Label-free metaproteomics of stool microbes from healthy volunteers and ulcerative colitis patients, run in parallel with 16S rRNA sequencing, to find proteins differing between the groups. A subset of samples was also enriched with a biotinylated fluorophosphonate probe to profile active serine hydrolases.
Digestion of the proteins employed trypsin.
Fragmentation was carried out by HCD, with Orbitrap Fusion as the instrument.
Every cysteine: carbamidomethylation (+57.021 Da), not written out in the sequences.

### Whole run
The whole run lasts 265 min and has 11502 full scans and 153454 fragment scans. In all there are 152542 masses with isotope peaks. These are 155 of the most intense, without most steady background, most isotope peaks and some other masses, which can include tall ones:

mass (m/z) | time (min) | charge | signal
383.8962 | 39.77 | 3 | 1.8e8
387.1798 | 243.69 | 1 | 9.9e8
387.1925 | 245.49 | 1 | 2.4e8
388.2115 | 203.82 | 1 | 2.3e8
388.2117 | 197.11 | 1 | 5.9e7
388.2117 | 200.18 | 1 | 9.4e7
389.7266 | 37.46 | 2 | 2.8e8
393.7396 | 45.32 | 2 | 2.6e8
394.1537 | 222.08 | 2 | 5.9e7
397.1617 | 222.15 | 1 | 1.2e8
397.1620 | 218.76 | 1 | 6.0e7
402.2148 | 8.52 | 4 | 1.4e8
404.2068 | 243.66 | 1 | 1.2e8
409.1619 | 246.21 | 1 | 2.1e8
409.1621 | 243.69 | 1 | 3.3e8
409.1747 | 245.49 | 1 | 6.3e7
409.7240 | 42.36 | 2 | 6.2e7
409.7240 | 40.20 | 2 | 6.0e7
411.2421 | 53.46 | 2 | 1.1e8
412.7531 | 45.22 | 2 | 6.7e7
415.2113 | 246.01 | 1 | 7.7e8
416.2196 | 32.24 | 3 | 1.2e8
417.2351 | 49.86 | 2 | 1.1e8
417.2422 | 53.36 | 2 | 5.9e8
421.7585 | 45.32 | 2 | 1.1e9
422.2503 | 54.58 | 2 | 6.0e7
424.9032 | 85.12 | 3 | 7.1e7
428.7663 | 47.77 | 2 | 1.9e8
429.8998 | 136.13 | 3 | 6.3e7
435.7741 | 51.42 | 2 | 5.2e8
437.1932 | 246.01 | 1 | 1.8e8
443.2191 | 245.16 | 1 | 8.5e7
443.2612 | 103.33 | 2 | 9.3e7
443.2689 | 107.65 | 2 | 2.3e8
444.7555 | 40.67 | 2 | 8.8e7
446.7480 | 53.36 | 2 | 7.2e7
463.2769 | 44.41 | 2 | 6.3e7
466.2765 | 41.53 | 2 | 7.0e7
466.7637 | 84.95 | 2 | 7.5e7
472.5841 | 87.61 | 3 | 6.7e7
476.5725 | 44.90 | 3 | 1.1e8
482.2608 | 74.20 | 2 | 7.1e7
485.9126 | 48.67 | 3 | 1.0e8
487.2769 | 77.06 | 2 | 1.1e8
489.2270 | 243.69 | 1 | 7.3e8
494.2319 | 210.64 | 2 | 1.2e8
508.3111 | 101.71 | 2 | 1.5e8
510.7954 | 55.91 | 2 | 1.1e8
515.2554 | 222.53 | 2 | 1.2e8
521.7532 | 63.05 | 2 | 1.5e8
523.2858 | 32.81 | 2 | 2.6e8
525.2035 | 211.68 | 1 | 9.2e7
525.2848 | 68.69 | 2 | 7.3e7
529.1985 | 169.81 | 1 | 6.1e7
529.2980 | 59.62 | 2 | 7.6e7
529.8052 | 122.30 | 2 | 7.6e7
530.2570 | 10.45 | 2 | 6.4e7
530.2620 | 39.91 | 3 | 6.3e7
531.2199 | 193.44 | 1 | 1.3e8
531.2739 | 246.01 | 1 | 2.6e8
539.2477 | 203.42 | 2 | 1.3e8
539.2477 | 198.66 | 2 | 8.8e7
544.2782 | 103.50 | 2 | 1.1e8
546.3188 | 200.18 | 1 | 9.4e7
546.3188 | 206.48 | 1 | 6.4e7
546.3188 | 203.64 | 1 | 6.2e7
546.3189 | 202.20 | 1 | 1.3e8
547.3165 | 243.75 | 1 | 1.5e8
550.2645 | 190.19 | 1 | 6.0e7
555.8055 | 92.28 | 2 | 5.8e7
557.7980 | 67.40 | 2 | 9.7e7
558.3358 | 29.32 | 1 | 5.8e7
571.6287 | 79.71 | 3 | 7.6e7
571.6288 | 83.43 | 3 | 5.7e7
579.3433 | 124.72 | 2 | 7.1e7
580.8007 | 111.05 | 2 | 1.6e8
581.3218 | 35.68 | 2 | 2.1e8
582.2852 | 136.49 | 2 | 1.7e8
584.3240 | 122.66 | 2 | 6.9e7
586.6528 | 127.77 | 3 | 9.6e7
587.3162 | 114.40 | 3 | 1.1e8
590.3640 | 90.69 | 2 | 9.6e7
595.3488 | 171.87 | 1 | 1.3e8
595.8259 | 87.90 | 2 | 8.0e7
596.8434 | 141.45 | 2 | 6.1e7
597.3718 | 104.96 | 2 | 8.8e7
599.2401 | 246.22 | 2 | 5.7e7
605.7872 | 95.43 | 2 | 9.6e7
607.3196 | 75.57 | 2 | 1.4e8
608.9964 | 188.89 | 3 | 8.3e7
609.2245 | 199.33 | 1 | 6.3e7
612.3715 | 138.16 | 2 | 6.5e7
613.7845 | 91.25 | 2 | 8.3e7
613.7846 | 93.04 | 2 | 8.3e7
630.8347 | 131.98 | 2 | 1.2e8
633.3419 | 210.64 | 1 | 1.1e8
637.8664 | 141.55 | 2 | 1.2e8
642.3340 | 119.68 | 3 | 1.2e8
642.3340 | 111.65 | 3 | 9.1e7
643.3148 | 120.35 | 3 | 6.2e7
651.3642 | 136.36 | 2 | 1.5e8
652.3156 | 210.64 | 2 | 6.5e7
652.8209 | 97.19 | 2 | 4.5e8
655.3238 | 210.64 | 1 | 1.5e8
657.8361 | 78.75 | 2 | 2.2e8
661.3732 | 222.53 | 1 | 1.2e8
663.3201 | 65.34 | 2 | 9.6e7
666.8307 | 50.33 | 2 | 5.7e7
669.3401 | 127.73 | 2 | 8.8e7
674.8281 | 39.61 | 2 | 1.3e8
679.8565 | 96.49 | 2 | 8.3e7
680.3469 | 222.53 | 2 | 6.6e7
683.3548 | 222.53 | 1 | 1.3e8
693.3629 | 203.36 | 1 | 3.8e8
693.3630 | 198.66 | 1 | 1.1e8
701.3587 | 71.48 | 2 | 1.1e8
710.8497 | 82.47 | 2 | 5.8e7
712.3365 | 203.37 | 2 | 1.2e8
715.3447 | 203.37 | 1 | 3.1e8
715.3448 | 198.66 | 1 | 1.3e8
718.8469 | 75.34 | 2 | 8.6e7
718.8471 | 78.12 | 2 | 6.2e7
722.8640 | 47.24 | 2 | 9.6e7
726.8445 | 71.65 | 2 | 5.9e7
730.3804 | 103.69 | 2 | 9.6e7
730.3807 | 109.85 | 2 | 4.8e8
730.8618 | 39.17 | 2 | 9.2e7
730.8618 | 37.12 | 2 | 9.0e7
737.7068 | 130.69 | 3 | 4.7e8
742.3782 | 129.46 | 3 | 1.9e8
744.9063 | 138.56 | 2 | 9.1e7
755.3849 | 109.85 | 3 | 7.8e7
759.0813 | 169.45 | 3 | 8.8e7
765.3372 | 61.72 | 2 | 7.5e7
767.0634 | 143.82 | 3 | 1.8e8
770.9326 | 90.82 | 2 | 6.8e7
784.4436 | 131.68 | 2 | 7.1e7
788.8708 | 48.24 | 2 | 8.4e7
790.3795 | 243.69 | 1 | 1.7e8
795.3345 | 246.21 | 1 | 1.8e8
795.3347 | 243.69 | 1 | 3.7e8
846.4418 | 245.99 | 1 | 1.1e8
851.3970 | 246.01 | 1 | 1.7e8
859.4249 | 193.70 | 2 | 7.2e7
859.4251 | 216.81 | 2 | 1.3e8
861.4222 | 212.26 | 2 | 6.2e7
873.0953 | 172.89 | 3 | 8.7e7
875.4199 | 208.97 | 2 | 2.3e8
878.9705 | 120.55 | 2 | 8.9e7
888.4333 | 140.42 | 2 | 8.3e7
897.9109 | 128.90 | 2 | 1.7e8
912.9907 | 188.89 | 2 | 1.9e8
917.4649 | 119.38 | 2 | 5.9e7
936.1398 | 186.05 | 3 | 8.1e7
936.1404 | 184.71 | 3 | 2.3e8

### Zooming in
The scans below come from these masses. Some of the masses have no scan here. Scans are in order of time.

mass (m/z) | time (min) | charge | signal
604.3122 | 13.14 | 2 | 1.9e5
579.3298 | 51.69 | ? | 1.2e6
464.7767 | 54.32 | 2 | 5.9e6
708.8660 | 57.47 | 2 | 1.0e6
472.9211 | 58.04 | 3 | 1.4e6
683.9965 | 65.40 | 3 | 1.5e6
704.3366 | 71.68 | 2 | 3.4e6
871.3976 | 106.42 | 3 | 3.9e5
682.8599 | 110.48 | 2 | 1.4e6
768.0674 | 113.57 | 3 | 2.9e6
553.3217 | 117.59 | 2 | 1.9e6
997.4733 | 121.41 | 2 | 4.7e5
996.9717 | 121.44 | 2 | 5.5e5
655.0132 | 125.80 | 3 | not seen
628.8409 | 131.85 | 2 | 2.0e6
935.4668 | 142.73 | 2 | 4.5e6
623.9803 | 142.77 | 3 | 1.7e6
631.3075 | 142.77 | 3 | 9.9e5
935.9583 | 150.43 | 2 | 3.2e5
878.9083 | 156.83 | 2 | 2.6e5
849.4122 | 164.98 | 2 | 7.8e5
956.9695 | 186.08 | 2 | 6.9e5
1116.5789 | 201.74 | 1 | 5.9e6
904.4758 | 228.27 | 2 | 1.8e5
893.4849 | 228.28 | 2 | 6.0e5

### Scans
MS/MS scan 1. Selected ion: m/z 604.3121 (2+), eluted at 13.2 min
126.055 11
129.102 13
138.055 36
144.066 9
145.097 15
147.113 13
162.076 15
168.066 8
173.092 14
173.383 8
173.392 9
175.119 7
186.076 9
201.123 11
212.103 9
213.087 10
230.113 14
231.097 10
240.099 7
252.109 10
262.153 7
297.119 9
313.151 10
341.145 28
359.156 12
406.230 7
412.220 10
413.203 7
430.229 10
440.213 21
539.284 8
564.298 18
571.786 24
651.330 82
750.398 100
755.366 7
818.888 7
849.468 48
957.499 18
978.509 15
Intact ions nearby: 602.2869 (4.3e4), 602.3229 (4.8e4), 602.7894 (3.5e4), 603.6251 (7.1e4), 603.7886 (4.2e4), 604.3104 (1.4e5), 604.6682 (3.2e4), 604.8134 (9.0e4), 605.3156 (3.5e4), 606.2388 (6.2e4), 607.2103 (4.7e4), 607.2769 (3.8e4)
Proposed peptides:
- AGTEVVSTGSTAK (high)
Fragment annotation:
| m/z | ion |
|---|---|
| 129.102 | y1-H2O |
| 145.097 | int. TA-CO |
| 147.113 | y1 |
| 173.092 | int. TA |
| 201.123 | y2-NH3 |
| 212.103 | b3-H2O |
| 213.087 | int. TE-H2O |
| 230.113 | b3 |
| 231.097 | int. TE |
| 341.145 | b4-H2O |
| 359.156 | b4 |
| 406.230 | y4 |
| 440.213 | b5-H2O |
| 539.284 | b6-H2O |
| 564.298 | y6 |
| 651.330 | y7 |
| 750.398 | y8 |
| 849.468 | y9 |
| 978.509 | y10 |

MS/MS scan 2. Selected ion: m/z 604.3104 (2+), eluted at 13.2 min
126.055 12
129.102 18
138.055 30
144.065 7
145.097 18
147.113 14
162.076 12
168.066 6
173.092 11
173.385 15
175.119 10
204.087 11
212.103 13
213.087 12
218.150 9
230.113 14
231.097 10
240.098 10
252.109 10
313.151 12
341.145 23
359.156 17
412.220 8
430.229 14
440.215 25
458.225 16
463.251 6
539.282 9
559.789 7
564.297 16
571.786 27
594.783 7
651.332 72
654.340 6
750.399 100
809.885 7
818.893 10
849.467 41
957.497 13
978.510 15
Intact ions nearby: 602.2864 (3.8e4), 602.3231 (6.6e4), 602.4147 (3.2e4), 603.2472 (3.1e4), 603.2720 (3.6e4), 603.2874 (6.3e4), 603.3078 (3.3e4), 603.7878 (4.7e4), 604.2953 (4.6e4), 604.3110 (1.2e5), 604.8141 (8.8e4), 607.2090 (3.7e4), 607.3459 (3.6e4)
The same precursor as scan 1 and at about the same time. Shared peaks include scan 1's b3, b4, y1, y6, y7, y8, y9 and y10.
Proposed peptides:
- AGTEVVSTGSTAK (high)
Fragment annotation:
| m/z | ion |
|---|---|
| 129.102 | y1-H2O |
| 145.097 | int. TA-CO |
| 147.113 | y1 |
| 173.092 | int. TA |
| 212.103 | b3-H2O |
| 213.087 | int. TE-H2O |
| 218.150 | y2 |
| 230.113 | b3 |
| 231.097 | int. TE |
| 341.145 | b4-H2O |
| 359.156 | b4 |
| 430.229 | a5 |
| 440.215 | b5-H2O |
| 458.225 | b5 |
| 463.251 | y5 |
| 539.282 | b6-H2O |
| 559.789 | y12-H2O++ |
| 564.297 | y6 |
| 651.332 | y7 |
| 750.399 | y8 |
| 849.467 | y9 |
| 978.510 | y10 |

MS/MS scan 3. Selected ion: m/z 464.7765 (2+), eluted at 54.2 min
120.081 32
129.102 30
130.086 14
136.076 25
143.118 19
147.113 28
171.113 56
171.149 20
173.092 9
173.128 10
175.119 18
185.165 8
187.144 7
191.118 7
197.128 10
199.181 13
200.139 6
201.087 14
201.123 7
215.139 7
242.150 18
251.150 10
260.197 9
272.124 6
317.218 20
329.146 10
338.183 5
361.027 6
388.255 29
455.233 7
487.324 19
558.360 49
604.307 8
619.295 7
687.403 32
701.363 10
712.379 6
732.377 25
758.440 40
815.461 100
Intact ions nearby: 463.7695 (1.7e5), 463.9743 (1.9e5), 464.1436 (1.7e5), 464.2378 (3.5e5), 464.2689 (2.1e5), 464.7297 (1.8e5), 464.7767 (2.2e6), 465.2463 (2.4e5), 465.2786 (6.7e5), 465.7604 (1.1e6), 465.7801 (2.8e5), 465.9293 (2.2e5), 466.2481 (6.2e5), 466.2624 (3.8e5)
Proposed peptides:
- LGAEAVAGLK (high)
Fragment annotation:
| m/z | ion |
|---|---|
| 129.102 | y1-H2O |
| 130.086 | y1-NH3 |
| 143.118 | a2 |
| 147.113 | y1 |
| 171.113 | b2 |
| 173.092 | int. AE-CO |
| 201.087 | int. AE |
| 242.150 | b3 |
| 260.197 | y2 |
| 272.124 | int. AEA |
| 317.218 | y3 |
| 329.146 | int. GAEA |
| 388.255 | y4 |
| 487.324 | y5 |
| 558.360 | y6 |
| 687.403 | y7 |
| 758.440 | y8 |
| 815.461 | y9 |

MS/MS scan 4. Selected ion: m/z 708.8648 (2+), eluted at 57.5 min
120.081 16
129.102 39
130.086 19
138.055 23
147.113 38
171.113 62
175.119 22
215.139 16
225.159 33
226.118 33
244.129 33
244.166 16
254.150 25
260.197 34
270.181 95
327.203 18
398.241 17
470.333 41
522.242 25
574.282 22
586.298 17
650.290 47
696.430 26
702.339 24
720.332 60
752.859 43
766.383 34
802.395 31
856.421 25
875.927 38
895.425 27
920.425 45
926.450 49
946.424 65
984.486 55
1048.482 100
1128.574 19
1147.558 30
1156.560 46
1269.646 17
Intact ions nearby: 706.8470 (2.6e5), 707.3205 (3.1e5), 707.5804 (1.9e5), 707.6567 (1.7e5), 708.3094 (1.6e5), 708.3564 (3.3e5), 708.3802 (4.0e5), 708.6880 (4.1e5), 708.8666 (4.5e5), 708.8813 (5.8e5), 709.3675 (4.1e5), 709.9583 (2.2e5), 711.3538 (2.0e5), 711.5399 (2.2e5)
Proposed peptides:
- VAVIGGGNVAM(ox)DAAR (low)
- VAVVGAGNVAM(ox)DAAR (very low)
Fragment annotation under the best match:
| m/z | ion |
|---|---|
| 171.113 | b2 |
| 175.119 | y1 |
| 270.181 | b3 |
| 327.203 | int. VIGG |
| 574.282 | y12++ |
| 586.298 | y6-CH4SO |
| 650.290 | y6 |
| 920.425 | y9 |
| 1147.558 | y12 |

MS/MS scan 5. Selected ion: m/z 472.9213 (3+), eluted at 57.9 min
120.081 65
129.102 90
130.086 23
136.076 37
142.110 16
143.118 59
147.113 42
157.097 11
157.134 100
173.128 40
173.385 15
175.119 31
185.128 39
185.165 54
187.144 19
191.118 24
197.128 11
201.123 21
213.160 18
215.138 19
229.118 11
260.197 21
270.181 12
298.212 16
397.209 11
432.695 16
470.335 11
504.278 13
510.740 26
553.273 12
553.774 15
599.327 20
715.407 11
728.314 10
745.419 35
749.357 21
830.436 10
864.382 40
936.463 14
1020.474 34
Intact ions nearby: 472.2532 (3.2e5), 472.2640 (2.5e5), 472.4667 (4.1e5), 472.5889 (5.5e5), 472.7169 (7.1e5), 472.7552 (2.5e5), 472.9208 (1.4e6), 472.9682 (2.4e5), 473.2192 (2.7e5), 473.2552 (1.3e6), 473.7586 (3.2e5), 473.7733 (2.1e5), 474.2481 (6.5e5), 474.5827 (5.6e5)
Proposed peptides:
- AILVGVDGSHASYK (high)
Fragment annotation:
| m/z | ion |
|---|---|
| 129.102 | y1-H2O |
| 130.086 | y1-NH3 |
| 136.076 | imm Y |
| 147.113 | y1 |
| 157.134 | a2 |
| 185.128 | b2 |
| 270.181 | int. LVG |
| 298.212 | b3 |
| 397.209 | y3 |
| 432.695 | y8++ |
| 510.740 | y10++ |
| 749.357 | y7 |
| 864.382 | y8 |
| 1020.474 | y10 |

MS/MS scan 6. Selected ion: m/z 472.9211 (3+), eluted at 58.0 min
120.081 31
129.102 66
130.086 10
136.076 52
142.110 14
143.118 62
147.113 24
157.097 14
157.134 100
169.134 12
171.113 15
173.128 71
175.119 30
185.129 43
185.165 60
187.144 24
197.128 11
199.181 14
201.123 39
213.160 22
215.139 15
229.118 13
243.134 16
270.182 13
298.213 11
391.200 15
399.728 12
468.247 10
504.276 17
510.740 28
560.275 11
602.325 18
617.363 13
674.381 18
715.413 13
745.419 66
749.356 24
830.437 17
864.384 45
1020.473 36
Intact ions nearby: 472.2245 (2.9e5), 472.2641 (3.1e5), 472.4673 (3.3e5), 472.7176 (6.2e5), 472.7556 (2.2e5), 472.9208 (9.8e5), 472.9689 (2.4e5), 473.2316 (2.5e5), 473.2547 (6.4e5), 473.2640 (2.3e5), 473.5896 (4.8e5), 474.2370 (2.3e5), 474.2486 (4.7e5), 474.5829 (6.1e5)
The same precursor as scan 5 and at about the same time. Recurring here: scan 5's b2, b3, y1, y7, y8, y10 and y10++.
Proposed peptides:
- AILVGVDGSHASYK (high)
Fragment annotation:
| m/z | ion |
|---|---|
| 129.102 | y1-H2O |
| 130.086 | y1-NH3 |
| 136.076 | imm Y |
| 147.113 | y1 |
| 157.134 | a2 |
| 185.129 | b2 |
| 270.182 | int. LVG |
| 298.213 | b3 |
| 468.247 | y4 |
| 510.740 | y10++ |
| 560.275 | y11++ |
| 749.356 | y7 |
| 864.384 | y8 |
| 1020.473 | y10 |

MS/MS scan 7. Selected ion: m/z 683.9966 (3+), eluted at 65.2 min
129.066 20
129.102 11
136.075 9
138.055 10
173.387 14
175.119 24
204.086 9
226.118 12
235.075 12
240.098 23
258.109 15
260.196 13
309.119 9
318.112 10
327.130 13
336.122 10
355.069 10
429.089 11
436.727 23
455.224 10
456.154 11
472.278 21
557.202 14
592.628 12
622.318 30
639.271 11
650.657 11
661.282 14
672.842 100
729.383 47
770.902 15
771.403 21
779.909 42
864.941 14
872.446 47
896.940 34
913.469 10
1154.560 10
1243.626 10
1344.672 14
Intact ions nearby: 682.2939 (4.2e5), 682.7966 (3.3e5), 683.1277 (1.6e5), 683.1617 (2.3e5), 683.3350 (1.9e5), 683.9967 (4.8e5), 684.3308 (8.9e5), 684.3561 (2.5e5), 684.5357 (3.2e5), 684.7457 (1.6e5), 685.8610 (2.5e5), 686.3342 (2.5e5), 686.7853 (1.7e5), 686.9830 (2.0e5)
Proposed peptides:
- EQSM(ox)TITGGSGLPKDEIDR (fairly high)
Fragment annotation:
| m/z | ion |
|---|---|
| 175.119 | y1 |
| 235.075 | int. SM(ox) |
| 240.098 | b2-H2O |
| 258.109 | b2 |
| 318.112 | int. SM(ox)T-H2O |
| 327.130 | b3-H2O |
| 336.122 | int. SM(ox)T |
| 436.727 | y7++ |
| 622.318 | y12++ |
| 672.842 | y13++ |
| 729.383 | y14++ |
| 770.902 | y15-H2O++ |
| 771.403 | y15-H2O++ M+1 |
| 779.909 | y15++ |
| 864.941 | y17-CH4SO++ |
| 872.446 | y7 |
| 896.940 | y17++ |
| 1243.626 | y12 |
| 1344.672 | y13 |

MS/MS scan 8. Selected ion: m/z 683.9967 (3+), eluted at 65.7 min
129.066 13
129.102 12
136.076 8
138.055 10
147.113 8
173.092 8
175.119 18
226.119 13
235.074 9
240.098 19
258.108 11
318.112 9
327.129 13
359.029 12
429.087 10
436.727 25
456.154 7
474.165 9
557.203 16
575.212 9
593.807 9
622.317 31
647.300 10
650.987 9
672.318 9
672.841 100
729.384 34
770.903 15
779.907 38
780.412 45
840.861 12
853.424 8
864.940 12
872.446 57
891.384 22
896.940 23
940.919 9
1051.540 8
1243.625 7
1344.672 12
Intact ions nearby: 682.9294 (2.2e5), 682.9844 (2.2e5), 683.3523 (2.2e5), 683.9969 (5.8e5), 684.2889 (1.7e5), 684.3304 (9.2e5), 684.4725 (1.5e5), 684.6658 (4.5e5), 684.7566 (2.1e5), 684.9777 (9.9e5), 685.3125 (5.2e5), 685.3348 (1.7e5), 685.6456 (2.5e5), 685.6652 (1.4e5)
The same precursor as scan 7 and at about the same time. Shared peaks include scan 7's y7++, y12, y12++, y13, y13++, y14++, y15++ and y17++.
Proposed peptides:
- EQSM(ox)TITGGSGLPKDEIDR (high)
Fragment annotation:
| m/z | ion |
|---|---|
| 175.119 | y1 |
| 235.074 | int. SM(ox) |
| 240.098 | b2-H2O |
| 258.108 | b2 |
| 327.129 | b3-H2O |
| 436.727 | y7++ |
| 474.165 | b4-H2O |
| 575.212 | b5-H2O |
| 593.807 | y11++ |
| 622.317 | y12++ |
| 647.300 | y5 |
| 672.841 | y13++ |
| 729.384 | y14++ |
| 770.903 | y15-H2O++ |
| 779.907 | y15++ |
| 780.412 | y15++ M+1 |
| 853.424 | y16++ |
| 864.940 | y17-CH4SO++ |
| 872.446 | y7 |
| 896.940 | y17++ |
| 1243.625 | y12 |
| 1344.672 | y13 |

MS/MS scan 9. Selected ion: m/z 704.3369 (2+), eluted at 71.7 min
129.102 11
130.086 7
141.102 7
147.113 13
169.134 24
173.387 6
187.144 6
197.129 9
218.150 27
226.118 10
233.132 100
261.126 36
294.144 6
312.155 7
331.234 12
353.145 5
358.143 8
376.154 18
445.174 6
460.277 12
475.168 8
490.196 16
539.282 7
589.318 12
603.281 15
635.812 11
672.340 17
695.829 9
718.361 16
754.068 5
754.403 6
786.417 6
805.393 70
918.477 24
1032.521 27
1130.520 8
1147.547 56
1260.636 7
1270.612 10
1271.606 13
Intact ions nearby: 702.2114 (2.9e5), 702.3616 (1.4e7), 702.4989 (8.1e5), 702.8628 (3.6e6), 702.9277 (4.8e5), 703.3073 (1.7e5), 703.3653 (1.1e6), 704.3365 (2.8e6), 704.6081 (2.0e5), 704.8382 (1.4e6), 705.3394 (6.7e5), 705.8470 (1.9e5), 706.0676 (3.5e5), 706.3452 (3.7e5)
Proposed peptides:
- M(ox)LDNLSEEEIAK (high)
Fragment annotation:
| m/z | ion |
|---|---|
| 129.102 | y1-H2O |
| 130.086 | y1-NH3 |
| 147.113 | y1 |
| 197.129 | b2-CH4SO |
| 218.150 | y2 |
| 233.132 | a2 |
| 261.126 | b2 |
| 312.155 | b3-CH4SO |
| 331.234 | y3 |
| 358.143 | b3-H2O |
| 376.154 | b3 |
| 460.277 | y4 |
| 475.168 | int. SEEE |
| 490.196 | b4 |
| 539.282 | b5-CH4SO |
| 589.318 | y5 |
| 603.281 | b5 |
| 672.340 | parent-CH4SO++ |
| 695.829 | parent-NH3++ |
| 718.361 | y6 |
| 805.393 | y7 |
| 918.477 | y8 |
| 1032.521 | y9 |
| 1130.520 | y10-NH3 |
| 1147.547 | y10 |
| 1260.636 | y11 |

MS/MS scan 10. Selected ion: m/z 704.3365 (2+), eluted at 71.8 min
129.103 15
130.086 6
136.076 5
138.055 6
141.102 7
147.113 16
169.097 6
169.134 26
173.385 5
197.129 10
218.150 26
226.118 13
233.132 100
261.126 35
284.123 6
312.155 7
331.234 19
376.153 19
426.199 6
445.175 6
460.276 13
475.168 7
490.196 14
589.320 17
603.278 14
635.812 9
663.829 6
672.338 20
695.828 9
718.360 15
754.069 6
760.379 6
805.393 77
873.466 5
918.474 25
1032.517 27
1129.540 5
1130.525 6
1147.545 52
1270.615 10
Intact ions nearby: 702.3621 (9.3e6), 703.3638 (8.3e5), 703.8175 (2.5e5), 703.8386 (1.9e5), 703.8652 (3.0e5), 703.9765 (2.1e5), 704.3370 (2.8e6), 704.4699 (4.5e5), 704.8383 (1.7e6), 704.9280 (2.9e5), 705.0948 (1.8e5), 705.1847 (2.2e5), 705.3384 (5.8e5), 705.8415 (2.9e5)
The same precursor as scan 9 and at about the same time. Recurring here: that scan's y3, y4, y5, y6, y7, y8, y9 and y10.
Proposed peptides:
- M(ox)LDNLSEEEIAK (high)
Fragment annotation:
| m/z | ion |
|---|---|
| 129.103 | y1-H2O |
| 130.086 | y1-NH3 |
| 147.113 | y1 |
| 197.129 | b2-CH4SO |
| 218.150 | y2 |
| 233.132 | a2 |
| 261.126 | b2 |
| 312.155 | b3-CH4SO |
| 331.234 | y3 |
| 376.153 | b3 |
| 426.199 | b4-CH4SO |
| 460.276 | y4 |
| 475.168 | int. SEEE |
| 490.196 | b4 |
| 589.320 | y5 |
| 603.278 | b5 |
| 672.338 | parent-CH4SO++ |
| 695.828 | parent-NH3++ |
| 718.360 | y6 |
| 805.393 | y7 |
| 918.474 | y8 |
| 1032.517 | y9 |
| 1129.540 | y10-H2O |
| 1130.525 | y10-NH3 |
| 1147.545 | y10 |

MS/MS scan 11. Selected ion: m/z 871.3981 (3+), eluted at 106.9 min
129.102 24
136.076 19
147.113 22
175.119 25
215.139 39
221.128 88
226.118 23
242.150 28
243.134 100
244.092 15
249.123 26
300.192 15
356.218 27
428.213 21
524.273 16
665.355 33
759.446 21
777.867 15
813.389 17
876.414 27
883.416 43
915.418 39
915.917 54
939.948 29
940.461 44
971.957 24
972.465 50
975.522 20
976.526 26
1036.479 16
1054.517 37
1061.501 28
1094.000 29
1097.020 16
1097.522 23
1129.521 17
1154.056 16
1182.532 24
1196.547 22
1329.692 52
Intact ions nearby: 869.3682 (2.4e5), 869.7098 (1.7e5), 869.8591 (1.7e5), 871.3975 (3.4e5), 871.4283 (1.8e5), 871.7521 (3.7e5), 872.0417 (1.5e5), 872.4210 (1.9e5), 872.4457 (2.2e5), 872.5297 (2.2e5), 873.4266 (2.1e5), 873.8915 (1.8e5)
Proposed peptides: no confident match

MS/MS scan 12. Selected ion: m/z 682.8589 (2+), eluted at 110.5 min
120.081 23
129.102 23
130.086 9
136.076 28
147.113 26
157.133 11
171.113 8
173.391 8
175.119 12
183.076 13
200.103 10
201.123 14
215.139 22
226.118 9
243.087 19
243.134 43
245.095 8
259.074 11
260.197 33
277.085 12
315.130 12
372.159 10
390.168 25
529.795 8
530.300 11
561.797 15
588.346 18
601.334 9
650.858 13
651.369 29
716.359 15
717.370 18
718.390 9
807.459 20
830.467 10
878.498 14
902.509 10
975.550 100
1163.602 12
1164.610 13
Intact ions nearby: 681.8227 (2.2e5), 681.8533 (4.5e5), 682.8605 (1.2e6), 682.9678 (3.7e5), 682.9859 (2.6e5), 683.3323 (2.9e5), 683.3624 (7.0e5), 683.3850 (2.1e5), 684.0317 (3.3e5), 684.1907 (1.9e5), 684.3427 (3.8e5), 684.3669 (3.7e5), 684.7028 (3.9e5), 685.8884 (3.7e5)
Proposed peptides:
- LEM(ox)PAGVYIDIK (high)
Fragment annotation:
| m/z | ion |
|---|---|
| 129.102 | y1-H2O |
| 130.086 | y1-NH3 |
| 136.076 | imm Y |
| 147.113 | y1 |
| 215.139 | a2 |
| 226.118 | int. PAG |
| 243.134 | b2 |
| 245.095 | int. M(ox)P |
| 259.074 | int. EM(ox)-H2O |
| 260.197 | y2 |
| 277.085 | int. EM(ox) |
| 372.159 | b3-H2O |
| 390.168 | b3 |
| 529.795 | y10-CH4SO++ |
| 561.797 | y10++ |
| 601.334 | int. PAGVYI |
| 650.858 | parent-CH4SO++ |
| 651.369 | y5 |
| 807.459 | y7 |
| 878.498 | y8 |
| 975.550 | y9 |

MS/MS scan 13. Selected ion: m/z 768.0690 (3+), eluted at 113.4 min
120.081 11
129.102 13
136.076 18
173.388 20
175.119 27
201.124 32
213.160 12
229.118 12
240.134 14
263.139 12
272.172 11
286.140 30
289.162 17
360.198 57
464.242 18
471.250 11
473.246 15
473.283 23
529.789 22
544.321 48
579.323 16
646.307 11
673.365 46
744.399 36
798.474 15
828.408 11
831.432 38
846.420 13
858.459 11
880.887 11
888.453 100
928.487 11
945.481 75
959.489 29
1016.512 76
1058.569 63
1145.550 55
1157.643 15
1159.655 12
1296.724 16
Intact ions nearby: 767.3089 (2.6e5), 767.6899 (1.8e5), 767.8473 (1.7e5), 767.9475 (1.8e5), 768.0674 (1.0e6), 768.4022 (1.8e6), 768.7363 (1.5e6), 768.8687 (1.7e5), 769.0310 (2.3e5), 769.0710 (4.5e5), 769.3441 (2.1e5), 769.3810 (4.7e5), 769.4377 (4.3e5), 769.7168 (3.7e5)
Proposed peptides:
- VTVDKDSTVIVEGAGSAEAIANR (high)
Fragment annotation:
| m/z | ion |
|---|---|
| 175.119 | y1 |
| 201.124 | b2 |
| 213.160 | int. VI |
| 229.118 | int. VE |
| 286.140 | int. VEG |
| 289.162 | y2 |
| 360.198 | y3 |
| 464.242 | b9-H2O++ |
| 473.246 | b9++ |
| 473.283 | y4 |
| 529.789 | b10++ |
| 544.321 | y5 |
| 579.323 | b11++ |
| 673.365 | y6 |
| 744.399 | y7 |
| 828.408 | b8-H2O |
| 831.432 | y8 |
| 846.420 | b8 |
| 888.453 | y9 |
| 945.481 | b9 |
| 959.489 | y10 |
| 1016.512 | y11 |
| 1058.569 | b10 |
| 1145.550 | y12 |
| 1157.643 | b11 |

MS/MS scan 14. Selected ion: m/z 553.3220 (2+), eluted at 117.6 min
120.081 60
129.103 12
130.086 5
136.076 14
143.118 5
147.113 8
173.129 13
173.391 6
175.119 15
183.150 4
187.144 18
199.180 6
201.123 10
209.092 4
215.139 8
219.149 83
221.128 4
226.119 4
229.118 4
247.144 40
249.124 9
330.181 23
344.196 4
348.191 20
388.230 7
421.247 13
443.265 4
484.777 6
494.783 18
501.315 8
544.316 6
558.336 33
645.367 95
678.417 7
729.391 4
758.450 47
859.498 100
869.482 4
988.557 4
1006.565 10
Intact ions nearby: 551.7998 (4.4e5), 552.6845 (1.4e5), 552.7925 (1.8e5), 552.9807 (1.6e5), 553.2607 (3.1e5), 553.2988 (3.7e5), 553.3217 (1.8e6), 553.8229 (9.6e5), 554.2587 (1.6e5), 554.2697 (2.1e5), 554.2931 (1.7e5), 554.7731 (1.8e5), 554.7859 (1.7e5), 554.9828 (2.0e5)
Proposed peptides:
- VFTLSGLNVR (high)
Fragment annotation:
| m/z | ion |
|---|---|
| 120.081 | imm F |
| 173.129 | int. LS-CO |
| 175.119 | y1 |
| 187.144 | int. TL-CO |
| 201.123 | int. LS |
| 215.139 | int. TL |
| 219.149 | a2 |
| 221.128 | int. FT-CO |
| 247.144 | b2 |
| 249.124 | int. FT |
| 330.181 | b3-H2O |
| 348.191 | b3 |
| 388.230 | y3 |
| 421.247 | y8-H2O++ |
| 443.265 | b4-H2O |
| 494.783 | y9-H2O++ |
| 501.315 | y4 |
| 544.316 | parent-H2O++ |
| 558.336 | y5 |
| 645.367 | y6 |
| 758.450 | y7 |
| 859.498 | y8 |
| 988.557 | y9-H2O |
| 1006.565 | y9 |

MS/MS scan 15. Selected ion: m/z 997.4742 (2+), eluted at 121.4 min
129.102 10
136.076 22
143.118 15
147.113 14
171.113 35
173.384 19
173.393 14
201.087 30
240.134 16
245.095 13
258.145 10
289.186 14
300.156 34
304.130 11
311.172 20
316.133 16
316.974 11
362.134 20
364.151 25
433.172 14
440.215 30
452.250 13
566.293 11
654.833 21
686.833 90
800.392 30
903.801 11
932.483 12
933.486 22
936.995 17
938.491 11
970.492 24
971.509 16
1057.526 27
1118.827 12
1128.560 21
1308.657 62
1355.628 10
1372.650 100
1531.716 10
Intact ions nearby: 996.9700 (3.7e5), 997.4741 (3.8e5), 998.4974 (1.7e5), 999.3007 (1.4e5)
Proposed peptides:
- VAEYSAPM(ox)ASGLSFNYAAK as its M+1 isotope (fairly high)
- VAEYSAP(ox)MASGLSFNYAAK as its M+1 isotope (very low)
Fragment annotation under the best match:
| m/z | ion |
|---|---|
| 129.102 | y1-H2O |
| 136.076 | imm Y |
| 143.118 | a2 |
| 147.113 | y1 |
| 171.113 | b2 |
| 201.087 | int. AE |
| 240.134 | int. SGL-H2O |
| 245.095 | int. PM(ox) |
| 258.145 | int. SGL |
| 289.186 | y3 |
| 300.156 | b3 |
| 316.133 | int. APM(ox) |
| 364.151 | int. AEY |
| 452.250 | y4 |
| 566.293 | y5 |
| 654.833 | y13-CH4SO++ |
| 686.833 | y13++ |
| 800.392 | y7 |
| 970.492 | y9 |
| 1057.526 | y10 |
| 1128.560 | y11 |
| 1308.657 | y13-CH4SO |
| 1355.628 | y13-NH3 |
| 1372.650 | y13 |

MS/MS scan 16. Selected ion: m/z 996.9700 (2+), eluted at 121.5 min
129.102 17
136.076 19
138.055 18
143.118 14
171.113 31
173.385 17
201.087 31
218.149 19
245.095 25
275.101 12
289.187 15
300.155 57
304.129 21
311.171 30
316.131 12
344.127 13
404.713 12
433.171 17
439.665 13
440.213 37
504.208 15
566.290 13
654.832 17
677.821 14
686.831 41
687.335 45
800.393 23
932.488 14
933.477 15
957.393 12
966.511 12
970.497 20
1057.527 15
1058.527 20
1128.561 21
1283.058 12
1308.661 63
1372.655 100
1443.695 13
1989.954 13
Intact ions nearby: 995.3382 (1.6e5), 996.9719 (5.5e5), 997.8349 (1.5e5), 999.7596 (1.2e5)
Proposed peptides:
- VAEYSAPM(ox)ASGLSFNYAAK (high)
Fragment annotation:
| m/z | ion |
|---|---|
| 129.102 | y1-H2O |
| 136.076 | imm Y |
| 143.118 | a2 |
| 171.113 | b2 |
| 201.087 | int. AE |
| 218.149 | y2 |
| 245.095 | int. PM(ox) |
| 289.187 | y3 |
| 300.155 | b3 |
| 316.131 | int. APM(ox) |
| 566.290 | y5 |
| 654.832 | y13-CH4SO++ |
| 677.821 | y13-H2O++ |
| 686.831 | y13++ |
| 687.335 | y13++ M+1 |
| 800.393 | y7 |
| 970.497 | y9 |
| 1057.527 | y10 |
| 1128.561 | y11 |
| 1308.661 | y13-CH4SO |
| 1372.655 | y13 |
| 1443.695 | y14 |

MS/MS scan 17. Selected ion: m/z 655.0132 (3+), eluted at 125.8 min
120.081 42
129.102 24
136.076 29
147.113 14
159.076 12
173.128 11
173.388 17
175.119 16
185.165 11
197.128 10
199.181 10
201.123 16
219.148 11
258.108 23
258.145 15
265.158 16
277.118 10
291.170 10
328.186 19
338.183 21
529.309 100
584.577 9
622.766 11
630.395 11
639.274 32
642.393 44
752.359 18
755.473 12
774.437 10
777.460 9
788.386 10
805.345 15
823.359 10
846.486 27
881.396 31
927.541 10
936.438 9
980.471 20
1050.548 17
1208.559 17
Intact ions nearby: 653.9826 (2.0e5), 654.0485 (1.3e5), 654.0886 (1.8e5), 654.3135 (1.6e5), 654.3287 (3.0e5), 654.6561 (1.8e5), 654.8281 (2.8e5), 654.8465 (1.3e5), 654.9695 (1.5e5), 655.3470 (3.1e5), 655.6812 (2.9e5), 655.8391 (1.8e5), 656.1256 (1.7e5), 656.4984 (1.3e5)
Proposed peptides:
- DGHVETPSLTGNILPGVTR (fairly high)
Fragment annotation:
| m/z | ion |
|---|---|
| 175.119 | y1 |
| 258.145 | int. GVT |
| 265.158 | y5++ |
| 529.309 | y5 |
| 639.274 | b6 |
| 642.393 | y6 |
| 755.473 | y7 |
| 805.345 | b8-H2O |
| 823.359 | b8 |
| 936.438 | b9 |
| 1208.559 | b12 |

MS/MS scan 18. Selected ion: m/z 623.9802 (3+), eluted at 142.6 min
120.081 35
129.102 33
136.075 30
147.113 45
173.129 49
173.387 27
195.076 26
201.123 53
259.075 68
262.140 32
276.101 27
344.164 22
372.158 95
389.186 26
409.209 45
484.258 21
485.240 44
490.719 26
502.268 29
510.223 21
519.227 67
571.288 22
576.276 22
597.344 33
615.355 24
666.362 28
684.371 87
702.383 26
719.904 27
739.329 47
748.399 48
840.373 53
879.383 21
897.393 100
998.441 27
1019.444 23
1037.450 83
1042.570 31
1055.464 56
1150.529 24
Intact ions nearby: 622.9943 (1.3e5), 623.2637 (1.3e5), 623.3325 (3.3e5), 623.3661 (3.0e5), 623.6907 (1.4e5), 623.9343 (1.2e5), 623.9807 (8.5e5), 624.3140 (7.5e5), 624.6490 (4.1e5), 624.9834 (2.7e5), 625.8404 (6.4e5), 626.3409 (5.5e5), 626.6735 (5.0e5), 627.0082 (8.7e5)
Proposed peptides:
- QM(ox)LLLSLGTGTNSEFDK (high)
Fragment annotation:
| m/z | ion |
|---|---|
| 120.081 | imm F |
| 129.102 | y1-H2O |
| 147.113 | y1 |
| 173.129 | int. LS-CO |
| 201.123 | int. LS |
| 259.075 | b2-NH3 |
| 262.140 | y2 |
| 276.101 | b2 |
| 372.158 | b3-NH3 |
| 389.186 | b3 |
| 409.209 | y3 |
| 484.258 | b4-H2O |
| 485.240 | b4-NH3 |
| 490.719 | y9-H2O++ |
| 502.268 | b4 |
| 519.227 | y10-H2O++ |
| 597.344 | b5-H2O |
| 615.355 | b5 |
| 684.371 | b6-H2O |
| 702.383 | b6 |
| 739.329 | y6 |
| 840.373 | y7 |
| 879.383 | y8-H2O |
| 897.393 | y8 |
| 998.441 | y9 |
| 1037.450 | y10-H2O |
| 1055.464 | y10 |
| 1150.529 | y11-H2O |

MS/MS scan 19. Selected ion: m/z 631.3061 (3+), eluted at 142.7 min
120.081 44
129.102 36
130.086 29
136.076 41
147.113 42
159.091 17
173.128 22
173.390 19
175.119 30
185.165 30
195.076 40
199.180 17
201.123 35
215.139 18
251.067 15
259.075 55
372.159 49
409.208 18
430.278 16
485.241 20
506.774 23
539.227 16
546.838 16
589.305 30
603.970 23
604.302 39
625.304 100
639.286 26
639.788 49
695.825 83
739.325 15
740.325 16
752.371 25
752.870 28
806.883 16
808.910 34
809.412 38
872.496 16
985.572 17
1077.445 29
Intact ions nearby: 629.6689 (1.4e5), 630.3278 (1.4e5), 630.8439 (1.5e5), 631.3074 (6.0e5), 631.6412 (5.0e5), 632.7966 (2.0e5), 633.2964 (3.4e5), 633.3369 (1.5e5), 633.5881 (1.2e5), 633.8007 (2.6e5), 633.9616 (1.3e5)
Compared with scan 18, this peptide measures about 21.98 Da heavier. Recurring here: scan 18's y1 and y3. Moved by the same mass: scan 18's y10 to 1077.445.
Proposed peptides:
- QM(ox)LLLSLGTGTNSEFDK, carrying a sodium ion in place of a proton (+21.982 Da) at an undetermined site (fairly high)
Fragment annotation:
| m/z | ion |
|---|---|
| 120.081 | imm F |
| 129.102 | y1-H2O |
| 130.086 | y1-NH3 |
| 147.113 | y1 |
| 173.128 | int. LS-CO |
| 201.123 | int. LS |
| 259.075 | b2-NH3 |
| 372.159 | b3-NH3 |
| 409.208 | y3 |
| 485.241 | b4-NH3 |
| 539.227 | y10++ |
| 625.304 | parent-H2O+++ |
| 639.286 | y12++ |
| 695.825 | y13++ |
| 752.371 | y14++ |
| 752.870 | y14++ M+1 |
| 808.910 | y15++ |
| 809.412 | y15++ M+1 |
| 872.496 | b8 |
| 1077.445 | y10 |

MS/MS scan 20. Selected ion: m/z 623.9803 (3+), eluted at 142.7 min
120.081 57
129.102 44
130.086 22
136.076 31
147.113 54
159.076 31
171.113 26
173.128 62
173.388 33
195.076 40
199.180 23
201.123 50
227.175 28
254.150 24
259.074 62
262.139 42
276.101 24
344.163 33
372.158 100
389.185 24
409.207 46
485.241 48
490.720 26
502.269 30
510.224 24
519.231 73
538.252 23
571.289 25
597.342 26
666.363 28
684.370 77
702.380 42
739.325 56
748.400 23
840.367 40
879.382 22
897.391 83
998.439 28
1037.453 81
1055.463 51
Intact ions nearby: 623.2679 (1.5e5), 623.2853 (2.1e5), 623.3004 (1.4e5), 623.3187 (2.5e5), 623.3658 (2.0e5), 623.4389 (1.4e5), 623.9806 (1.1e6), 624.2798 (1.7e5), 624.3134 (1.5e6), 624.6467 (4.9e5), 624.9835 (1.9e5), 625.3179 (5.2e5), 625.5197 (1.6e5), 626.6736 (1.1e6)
The same precursor as scan 18 and at about the same time. Recurring here: scan 18's y1, y2, y3, y6, y7, y8, y9 and y10.
Proposed peptides:
- QM(ox)LLLSLGTGTNSEFDK (high)
Fragment annotation:
| m/z | ion |
|---|---|
| 120.081 | imm F |
| 129.102 | y1-H2O |
| 130.086 | y1-NH3 |
| 147.113 | y1 |
| 159.076 | int. GT |
| 171.113 | int. LG |
| 173.128 | int. LS-CO |
| 199.180 | int. LL-CO |
| 201.123 | int. LS |
| 227.175 | int. LL |
| 259.074 | b2-NH3 |
| 262.139 | y2 |
| 276.101 | b2 |
| 372.158 | b3-NH3 |
| 389.185 | b3 |
| 409.207 | y3 |
| 485.241 | b4-NH3 |
| 490.720 | y9-H2O++ |
| 502.269 | b4 |
| 519.231 | y10-H2O++ |
| 538.252 | y4 |
| 597.342 | b5-H2O |
| 684.370 | b6-H2O |
| 702.380 | b6 |
| 739.325 | y6 |
| 840.367 | y7 |
| 879.382 | y8-H2O |
| 897.391 | y8 |
| 998.439 | y9 |
| 1037.453 | y10-H2O |
| 1055.463 | y10 |

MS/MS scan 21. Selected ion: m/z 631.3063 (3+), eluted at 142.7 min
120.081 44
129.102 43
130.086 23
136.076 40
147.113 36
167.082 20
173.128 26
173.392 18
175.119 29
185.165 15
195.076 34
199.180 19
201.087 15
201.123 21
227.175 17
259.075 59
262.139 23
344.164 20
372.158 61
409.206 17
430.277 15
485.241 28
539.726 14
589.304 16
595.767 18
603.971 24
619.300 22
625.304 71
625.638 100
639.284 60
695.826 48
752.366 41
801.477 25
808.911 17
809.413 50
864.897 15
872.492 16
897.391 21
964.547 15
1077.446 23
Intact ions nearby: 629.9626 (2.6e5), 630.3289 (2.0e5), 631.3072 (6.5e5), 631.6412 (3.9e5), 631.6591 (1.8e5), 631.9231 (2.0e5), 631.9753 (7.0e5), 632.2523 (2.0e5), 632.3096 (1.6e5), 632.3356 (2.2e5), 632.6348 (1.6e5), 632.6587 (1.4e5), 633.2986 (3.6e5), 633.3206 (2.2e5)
Same precursor as scan 19 and at about the same time. Shared peaks include that scan's b8, y1, y3, y10, y12++, y13++, y14++ and y15++.
Proposed peptides:
- QM(ox)LLLSLGTGTNSEFDK and a sodium ion in place of a proton (+21.982 Da), position not fixed by the fragments (fairly high)
Fragment annotation:
| m/z | ion |
|---|---|
| 120.081 | imm F |
| 129.102 | y1-H2O |
| 130.086 | y1-NH3 |
| 147.113 | y1 |
| 173.128 | int. LS-CO |
| 199.180 | int. LL-CO |
| 201.123 | int. LS |
| 227.175 | int. LL |
| 259.075 | b2-NH3 |
| 262.139 | y2 |
| 372.158 | b3-NH3 |
| 409.206 | y3 |
| 485.241 | b4-NH3 |
| 595.767 | y11++ |
| 625.304 | parent-H2O+++ |
| 625.638 | parent-NH3+++ |
| 639.284 | y12++ |
| 695.826 | y13++ |
| 752.366 | y14++ |
| 808.911 | y15++ |
| 872.492 | b8 |
| 1077.446 | y10 |

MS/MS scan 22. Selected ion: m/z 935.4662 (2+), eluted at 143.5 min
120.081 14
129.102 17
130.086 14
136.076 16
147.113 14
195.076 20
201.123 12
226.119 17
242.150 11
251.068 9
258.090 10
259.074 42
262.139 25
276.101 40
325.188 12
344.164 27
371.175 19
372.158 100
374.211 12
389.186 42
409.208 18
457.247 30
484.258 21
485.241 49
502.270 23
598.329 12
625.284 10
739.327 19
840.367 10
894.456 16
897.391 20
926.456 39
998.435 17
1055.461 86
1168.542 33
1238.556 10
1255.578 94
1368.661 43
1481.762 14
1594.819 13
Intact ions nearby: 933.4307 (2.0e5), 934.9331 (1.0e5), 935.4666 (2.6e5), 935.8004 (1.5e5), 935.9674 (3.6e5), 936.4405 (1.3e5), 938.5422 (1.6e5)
Same neutral mass as scan 18, at another charge. Shared peaks include that scan's y1, y2, y3, y6, y7, y8, y9 and y10.
Proposed peptides:
- QM(ox)LLLSLGTGTNSEFDK (high)
Fragment annotation:
| m/z | ion |
|---|---|
| 120.081 | imm F |
| 129.102 | y1-H2O |
| 130.086 | y1-NH3 |
| 147.113 | y1 |
| 201.123 | int. LS |
| 258.090 | b2-H2O |
| 259.074 | b2-NH3 |
| 262.139 | y2 |
| 276.101 | b2 |
| 325.188 | b3-CH4SO |
| 371.175 | b3-H2O |
| 372.158 | b3-NH3 |
| 374.211 | int. M(ox)LL |
| 389.186 | b3 |
| 409.208 | y3 |
| 484.258 | b4-H2O |
| 485.241 | b4-NH3 |
| 502.270 | b4 |
| 598.329 | b5-NH3 |
| 625.284 | y5 |
| 739.327 | y6 |
| 840.367 | y7 |
| 897.391 | y8 |
| 926.456 | parent-H2O++ |
| 998.435 | y9 |
| 1055.461 | y10 |
| 1168.542 | y11 |
| 1238.556 | y12-NH3 |
| 1255.578 | y12 |
| 1368.661 | y13 |
| 1481.762 | y14 |
| 1594.819 | y15 |

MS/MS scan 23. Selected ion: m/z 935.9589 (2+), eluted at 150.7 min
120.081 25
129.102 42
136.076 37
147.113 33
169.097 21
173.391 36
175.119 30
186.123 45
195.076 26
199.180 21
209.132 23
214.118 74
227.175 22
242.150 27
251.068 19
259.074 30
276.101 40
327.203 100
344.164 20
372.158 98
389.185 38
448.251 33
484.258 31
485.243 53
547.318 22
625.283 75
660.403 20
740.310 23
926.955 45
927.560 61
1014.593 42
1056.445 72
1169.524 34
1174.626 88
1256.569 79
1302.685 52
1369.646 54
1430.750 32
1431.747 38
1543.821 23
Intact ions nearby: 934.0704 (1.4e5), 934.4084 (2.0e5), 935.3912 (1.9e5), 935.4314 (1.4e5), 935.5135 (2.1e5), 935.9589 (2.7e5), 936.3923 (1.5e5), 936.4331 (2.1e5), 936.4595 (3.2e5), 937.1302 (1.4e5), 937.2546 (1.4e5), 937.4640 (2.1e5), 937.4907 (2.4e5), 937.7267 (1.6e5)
Relative to scan 20, this peptide measures about 0.98 Da heavier. Recurring here: scan 20's b2, b3 and y1. Moved by the same mass: that scan's y6 to 740.310, y10 to 1056.445.
Proposed peptides:
- QM(ox)LLLSLGTGTN(deam)SEFDK (high)
Fragment annotation:
| m/z | ion |
|---|---|
| 120.081 | imm F |
| 129.102 | y1-H2O |
| 147.113 | y1 |
| 199.180 | int. LL-CO |
| 227.175 | int. LL |
| 259.074 | b2-NH3 |
| 276.101 | b2 |
| 372.158 | b3-NH3 |
| 389.185 | b3 |
| 484.258 | b4-H2O |
| 485.243 | b4-NH3 |
| 625.283 | y5 |
| 740.310 | y6 |
| 926.955 | parent-H2O++ |
| 1056.445 | y10 |
| 1169.524 | y11 |
| 1256.569 | y12 |
| 1369.646 | y13 |

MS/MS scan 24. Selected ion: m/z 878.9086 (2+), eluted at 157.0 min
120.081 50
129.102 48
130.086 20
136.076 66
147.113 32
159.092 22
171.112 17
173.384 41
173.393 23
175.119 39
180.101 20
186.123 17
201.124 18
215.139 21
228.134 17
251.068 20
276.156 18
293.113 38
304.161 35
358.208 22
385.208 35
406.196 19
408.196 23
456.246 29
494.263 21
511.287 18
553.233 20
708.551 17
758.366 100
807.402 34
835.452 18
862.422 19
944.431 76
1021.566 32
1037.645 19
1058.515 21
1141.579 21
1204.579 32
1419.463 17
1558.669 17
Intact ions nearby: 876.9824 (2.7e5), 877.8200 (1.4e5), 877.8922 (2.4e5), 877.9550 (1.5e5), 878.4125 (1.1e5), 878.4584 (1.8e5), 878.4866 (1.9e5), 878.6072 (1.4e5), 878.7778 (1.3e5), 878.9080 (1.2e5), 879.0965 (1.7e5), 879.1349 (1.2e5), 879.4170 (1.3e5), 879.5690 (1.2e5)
Proposed peptides:
- YELM(ox)FIADPELDER (high)
Fragment annotation:
| m/z | ion |
|---|---|
| 120.081 | imm F |
| 136.076 | imm Y |
| 175.119 | y1 |
| 293.113 | b2 |
| 304.161 | y2 |
| 406.196 | b3 |
| 408.196 | int. LM(ox)F |
| 553.233 | b4 |
| 758.366 | y6 |
| 944.431 | y8 |
| 1204.579 | y10 |

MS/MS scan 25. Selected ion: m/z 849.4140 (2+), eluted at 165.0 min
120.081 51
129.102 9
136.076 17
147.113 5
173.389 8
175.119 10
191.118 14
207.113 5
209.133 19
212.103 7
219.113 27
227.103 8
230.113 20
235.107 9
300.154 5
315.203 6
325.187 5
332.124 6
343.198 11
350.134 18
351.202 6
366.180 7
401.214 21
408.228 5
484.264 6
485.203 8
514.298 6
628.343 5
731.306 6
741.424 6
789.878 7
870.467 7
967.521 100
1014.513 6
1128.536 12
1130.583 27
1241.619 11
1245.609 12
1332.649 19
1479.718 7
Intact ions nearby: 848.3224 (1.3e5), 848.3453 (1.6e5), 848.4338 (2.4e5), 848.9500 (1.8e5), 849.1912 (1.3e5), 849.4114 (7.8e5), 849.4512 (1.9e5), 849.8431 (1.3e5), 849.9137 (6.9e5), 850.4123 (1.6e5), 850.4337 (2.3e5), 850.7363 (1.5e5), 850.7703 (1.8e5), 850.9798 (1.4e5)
Proposed peptides:
- FAFSDYPELNLPER (high)
Fragment annotation:
| m/z | ion |
|---|---|
| 120.081 | imm F |
| 136.076 | imm Y |
| 175.119 | y1 |
| 191.118 | a2 |
| 207.113 | int. FS-CO |
| 219.113 | b2 |
| 227.103 | int. PE |
| 235.107 | int. FS |
| 325.187 | int. NLP |
| 332.124 | int. FSD-H2O |
| 350.134 | int. FSD |
| 366.180 | b3 |
| 401.214 | y3 |
| 484.264 | y8++ |
| 514.298 | y4 |
| 628.343 | y5 |
| 731.306 | b6 |
| 741.424 | y6 |
| 870.467 | y7 |
| 967.521 | y8 |
| 1130.583 | y9 |
| 1245.609 | y10 |
| 1332.649 | y11 |
| 1479.718 | y12 |

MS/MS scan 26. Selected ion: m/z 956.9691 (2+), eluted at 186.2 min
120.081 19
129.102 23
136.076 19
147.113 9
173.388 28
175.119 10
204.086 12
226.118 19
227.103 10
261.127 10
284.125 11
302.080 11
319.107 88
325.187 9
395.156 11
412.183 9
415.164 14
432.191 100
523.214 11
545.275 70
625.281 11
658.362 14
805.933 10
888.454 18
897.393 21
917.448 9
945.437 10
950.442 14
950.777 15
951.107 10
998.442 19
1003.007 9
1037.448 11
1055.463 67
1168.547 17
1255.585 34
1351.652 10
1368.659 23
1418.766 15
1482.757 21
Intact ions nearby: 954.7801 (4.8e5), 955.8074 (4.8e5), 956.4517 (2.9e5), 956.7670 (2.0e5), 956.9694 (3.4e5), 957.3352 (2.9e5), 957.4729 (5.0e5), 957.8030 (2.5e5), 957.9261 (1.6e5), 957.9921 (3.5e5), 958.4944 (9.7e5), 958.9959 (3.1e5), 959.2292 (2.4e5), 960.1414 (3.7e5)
Compared with scan 20, the neutral mass is about 43.00 Da heavier. Recurring here: that scan's y1, y8, y9 and y10. Shifted by that mass: scan 20's b2 to 319.107, b3 to 432.191, b4 to 545.275.
Proposed peptides:
- (carb)-QM(ox)LLLSLGTGTNSEFDK (fairly high)
Fragment annotation:
| m/z | ion |
|---|---|
| 120.081 | imm F |
| 129.102 | y1-H2O |
| 147.113 | y1 |
| 261.127 | int. M(ox)L |
| 302.080 | b2-NH3 |
| 319.107 | b2 |
| 415.164 | b3-NH3 |
| 432.191 | b3 |
| 545.275 | b4 |
| 625.281 | y5 |
| 658.362 | b5 |
| 897.393 | y8 |
| 998.442 | y9 |
| 1037.448 | y10-H2O |
| 1055.463 | y10 |
| 1168.547 | y11 |
| 1255.585 | y12 |
| 1368.659 | y13 |

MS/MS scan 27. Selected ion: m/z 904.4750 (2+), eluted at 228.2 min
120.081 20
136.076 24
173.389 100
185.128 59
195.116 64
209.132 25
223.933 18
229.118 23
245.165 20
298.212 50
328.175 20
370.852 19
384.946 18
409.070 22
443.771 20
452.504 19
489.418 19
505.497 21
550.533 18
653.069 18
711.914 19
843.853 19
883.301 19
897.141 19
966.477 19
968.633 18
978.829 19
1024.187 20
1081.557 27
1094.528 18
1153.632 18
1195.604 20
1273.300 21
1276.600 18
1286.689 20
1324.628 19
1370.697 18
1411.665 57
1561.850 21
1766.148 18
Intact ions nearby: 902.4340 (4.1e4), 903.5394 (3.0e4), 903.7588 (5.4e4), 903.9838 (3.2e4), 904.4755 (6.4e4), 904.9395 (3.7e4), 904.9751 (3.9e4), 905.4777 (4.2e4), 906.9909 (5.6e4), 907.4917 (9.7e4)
Proposed peptides:
- LALVSENPLDVLFQEV with a sodium ion in place of a proton (+21.982 Da) (unlocalised) (fairly high)
Fragment annotation:
| m/z | ion |
|---|---|
| 120.081 | imm F |
| 185.128 | b2 |
| 229.118 | y2-H2O |
| 298.212 | b3 |
| 966.477 | y8-H2O |
| 1081.557 | y9 |
| 1195.604 | y10 |
| 1286.689 | b12 |
| 1324.628 | y11 |
| 1411.665 | y12 |
| 1561.850 | b14 |

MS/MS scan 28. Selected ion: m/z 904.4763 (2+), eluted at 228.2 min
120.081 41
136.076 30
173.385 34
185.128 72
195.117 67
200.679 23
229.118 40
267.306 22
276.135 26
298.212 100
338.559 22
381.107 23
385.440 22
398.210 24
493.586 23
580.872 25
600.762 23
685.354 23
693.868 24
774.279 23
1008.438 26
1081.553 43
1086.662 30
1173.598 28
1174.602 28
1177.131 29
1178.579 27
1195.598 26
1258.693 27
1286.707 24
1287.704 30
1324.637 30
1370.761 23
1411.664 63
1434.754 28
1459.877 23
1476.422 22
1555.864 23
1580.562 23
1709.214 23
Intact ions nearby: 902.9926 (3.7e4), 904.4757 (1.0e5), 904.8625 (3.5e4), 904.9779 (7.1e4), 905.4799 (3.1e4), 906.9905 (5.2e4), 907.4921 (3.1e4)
Same precursor as scan 27 and at about the same time. Recurring here: scan 27's b2, b3, b12, y9, y10, y11 and y12.
Proposed peptides:
- LALVSENPLDVLFQEV with a sodium ion in place of a proton (+21.982 Da); the site is not settled (fairly high)
Fragment annotation:
| m/z | ion |
|---|---|
| 120.081 | imm F |
| 185.128 | b2 |
| 229.118 | y2-H2O |
| 298.212 | b3 |
| 1081.553 | y9 |
| 1178.579 | y10-NH3 |
| 1195.598 | y10 |
| 1258.693 | a12 |
| 1286.707 | b12 |
| 1287.704 | b12 M+1 |
| 1324.637 | y11 |
| 1411.664 | y12 |

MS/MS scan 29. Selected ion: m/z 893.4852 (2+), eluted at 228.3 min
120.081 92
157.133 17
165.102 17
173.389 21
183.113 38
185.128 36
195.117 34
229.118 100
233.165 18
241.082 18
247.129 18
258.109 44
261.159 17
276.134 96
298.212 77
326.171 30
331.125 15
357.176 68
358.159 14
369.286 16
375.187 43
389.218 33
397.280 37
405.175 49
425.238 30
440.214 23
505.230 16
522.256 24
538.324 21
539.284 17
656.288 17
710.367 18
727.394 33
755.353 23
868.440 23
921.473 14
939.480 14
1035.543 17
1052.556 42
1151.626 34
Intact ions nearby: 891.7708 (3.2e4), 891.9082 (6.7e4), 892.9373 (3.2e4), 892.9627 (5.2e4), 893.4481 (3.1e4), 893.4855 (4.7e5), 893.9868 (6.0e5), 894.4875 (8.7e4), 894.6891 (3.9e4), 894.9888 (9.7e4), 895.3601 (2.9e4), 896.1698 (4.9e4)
Proposed peptides:
- LALVSENPLDVLFQEV (high)
Fragment annotation:
| m/z | ion |
|---|---|
| 120.081 | imm F |
| 157.133 | a2 |
| 185.128 | b2 |
| 229.118 | y2-H2O |
| 233.165 | int. LF-CO |
| 247.129 | y2 |
| 258.109 | int. QE |
| 261.159 | int. LF |
| 276.134 | int. FQ |
| 298.212 | b3 |
| 326.171 | int. PLD |
| 331.125 | int. SEN |
| 357.176 | y3-H2O |
| 358.159 | y3-NH3 |
| 369.286 | a4 |
| 375.187 | y3 |
| 389.218 | int. LFQ |
| 397.280 | b4 |
| 405.175 | int. FQE |
| 425.238 | int. PLDV |
| 440.214 | int. NPLD |
| 505.230 | y4-NH3 |
| 522.256 | y4 |
| 538.324 | int. PLDVL |
| 710.367 | b7-NH3 |
| 727.394 | b7 |
| 1035.543 | b10-NH3 |
| 1052.556 | b10 |
| 1151.626 | b11 |

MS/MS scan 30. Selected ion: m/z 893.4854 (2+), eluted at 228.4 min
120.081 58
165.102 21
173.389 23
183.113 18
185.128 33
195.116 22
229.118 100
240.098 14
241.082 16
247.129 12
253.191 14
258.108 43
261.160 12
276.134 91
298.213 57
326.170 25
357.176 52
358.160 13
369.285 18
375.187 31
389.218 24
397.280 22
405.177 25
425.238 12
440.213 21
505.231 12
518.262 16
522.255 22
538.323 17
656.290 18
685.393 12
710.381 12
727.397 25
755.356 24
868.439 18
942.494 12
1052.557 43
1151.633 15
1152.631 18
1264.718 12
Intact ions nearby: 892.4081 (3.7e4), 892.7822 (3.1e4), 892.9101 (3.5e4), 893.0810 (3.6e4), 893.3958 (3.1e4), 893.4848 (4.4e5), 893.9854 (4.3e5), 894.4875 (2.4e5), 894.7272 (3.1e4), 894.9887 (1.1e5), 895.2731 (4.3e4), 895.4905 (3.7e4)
Same precursor as scan 29 and at about the same time. The peaks in common include scan 29's b3, b4, b7, b10, b11, y2, y3 and y4.
Proposed peptides:
- LALVSENPLDVLFQEV (high)
Fragment annotation:
| m/z | ion |
|---|---|
| 120.081 | imm F |
| 185.128 | b2 |
| 229.118 | y2-H2O |
| 240.098 | int. QE-H2O |
| 247.129 | y2 |
| 258.108 | int. QE |
| 261.160 | int. LF |
| 276.134 | int. FQ |
| 298.213 | b3 |
| 326.170 | int. PLD |
| 357.176 | y3-H2O |
| 358.160 | y3-NH3 |
| 369.285 | a4 |
| 375.187 | y3 |
| 389.218 | int. LFQ |
| 397.280 | b4 |
| 405.177 | int. FQE |
| 425.238 | int. PLDV |
| 440.213 | int. NPLD |
| 505.231 | y4-NH3 |
| 518.262 | int. LFQE |
| 522.255 | y4 |
| 538.323 | int. PLDVL |
| 685.393 | int. PLDVLF |
| 727.397 | b7 |
| 1052.557 | b10 |
| 1151.633 | b11 |
| 1152.631 | b11 M+1 |
| 1264.718 | b12 |

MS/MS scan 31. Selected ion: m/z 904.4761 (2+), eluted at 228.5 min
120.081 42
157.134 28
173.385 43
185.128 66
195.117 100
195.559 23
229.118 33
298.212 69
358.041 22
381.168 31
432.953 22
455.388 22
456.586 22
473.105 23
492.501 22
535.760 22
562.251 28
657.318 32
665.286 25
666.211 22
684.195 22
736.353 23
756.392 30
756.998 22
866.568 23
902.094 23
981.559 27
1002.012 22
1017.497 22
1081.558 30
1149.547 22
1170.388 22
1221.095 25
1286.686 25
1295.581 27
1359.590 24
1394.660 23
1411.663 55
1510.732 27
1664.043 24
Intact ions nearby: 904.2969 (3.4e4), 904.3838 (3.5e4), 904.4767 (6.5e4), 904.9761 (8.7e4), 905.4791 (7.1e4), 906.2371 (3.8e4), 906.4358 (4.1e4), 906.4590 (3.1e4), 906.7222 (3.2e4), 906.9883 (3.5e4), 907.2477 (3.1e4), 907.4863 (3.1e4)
Proposed peptides:
- LALVSENPLDVLFQEV, carrying a sodium ion in place of a proton (+21.982 Da) at an undetermined site (low)
Fragment annotation:
| m/z | ion |
|---|---|
| 120.081 | imm F |
| 157.134 | a2 |
| 185.128 | b2 |
| 298.212 | b3 |
| 657.318 | y5 |
| 756.392 | y6 |
| 1081.558 | y9 |
| 1394.660 | y12-NH3 |
| 1411.663 | y12 |
| 1510.732 | y13 |

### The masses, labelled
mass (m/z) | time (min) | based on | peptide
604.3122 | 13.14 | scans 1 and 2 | AGTEVVSTGSTAK
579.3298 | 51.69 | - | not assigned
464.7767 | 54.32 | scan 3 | LGAEAVAGLK
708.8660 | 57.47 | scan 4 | VAVIGGGNVAM(ox)DAAR (only a guess)
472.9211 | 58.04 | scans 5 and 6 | AILVGVDGSHASYK
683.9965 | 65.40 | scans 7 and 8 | EQSM(ox)TITGGSGLPKDEIDR
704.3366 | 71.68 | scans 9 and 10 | M(ox)LDNLSEEEIAK
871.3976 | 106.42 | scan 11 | not assigned
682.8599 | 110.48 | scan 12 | LEM(ox)PAGVYIDIK
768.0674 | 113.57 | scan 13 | VTVDKDSTVIVEGAGSAEAIANR
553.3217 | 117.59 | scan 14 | VFTLSGLNVR
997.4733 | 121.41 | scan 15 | VAEYSAPM(ox)ASGLSFNYAAK as its M+1 isotope (site uncertain)
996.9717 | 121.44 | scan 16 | VAEYSAPM(ox)ASGLSFNYAAK
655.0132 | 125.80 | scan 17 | DGHVETPSLTGNILPGVTR
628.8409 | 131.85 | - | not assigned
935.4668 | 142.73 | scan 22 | QM(ox)LLLSLGTGTNSEFDK
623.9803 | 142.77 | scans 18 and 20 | QM(ox)LLLSLGTGTNSEFDK
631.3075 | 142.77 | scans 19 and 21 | QM(ox)LLLSLGTGTNSEFDK with a sodium ion in place of a proton (+21.982 Da) (unlocalised)
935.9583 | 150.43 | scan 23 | QM(ox)LLLSLGTGTN(deam)SEFDK
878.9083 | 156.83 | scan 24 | YELM(ox)FIADPELDER
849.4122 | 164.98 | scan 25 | FAFSDYPELNLPER
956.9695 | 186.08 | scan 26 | (carb)-QM(ox)LLLSLGTGTNSEFDK
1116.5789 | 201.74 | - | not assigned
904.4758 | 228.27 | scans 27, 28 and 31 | LALVSENPLDVLFQEV plus a sodium ion in place of a proton (+21.982 Da), site not determined
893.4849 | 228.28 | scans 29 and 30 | LALVSENPLDVLFQEV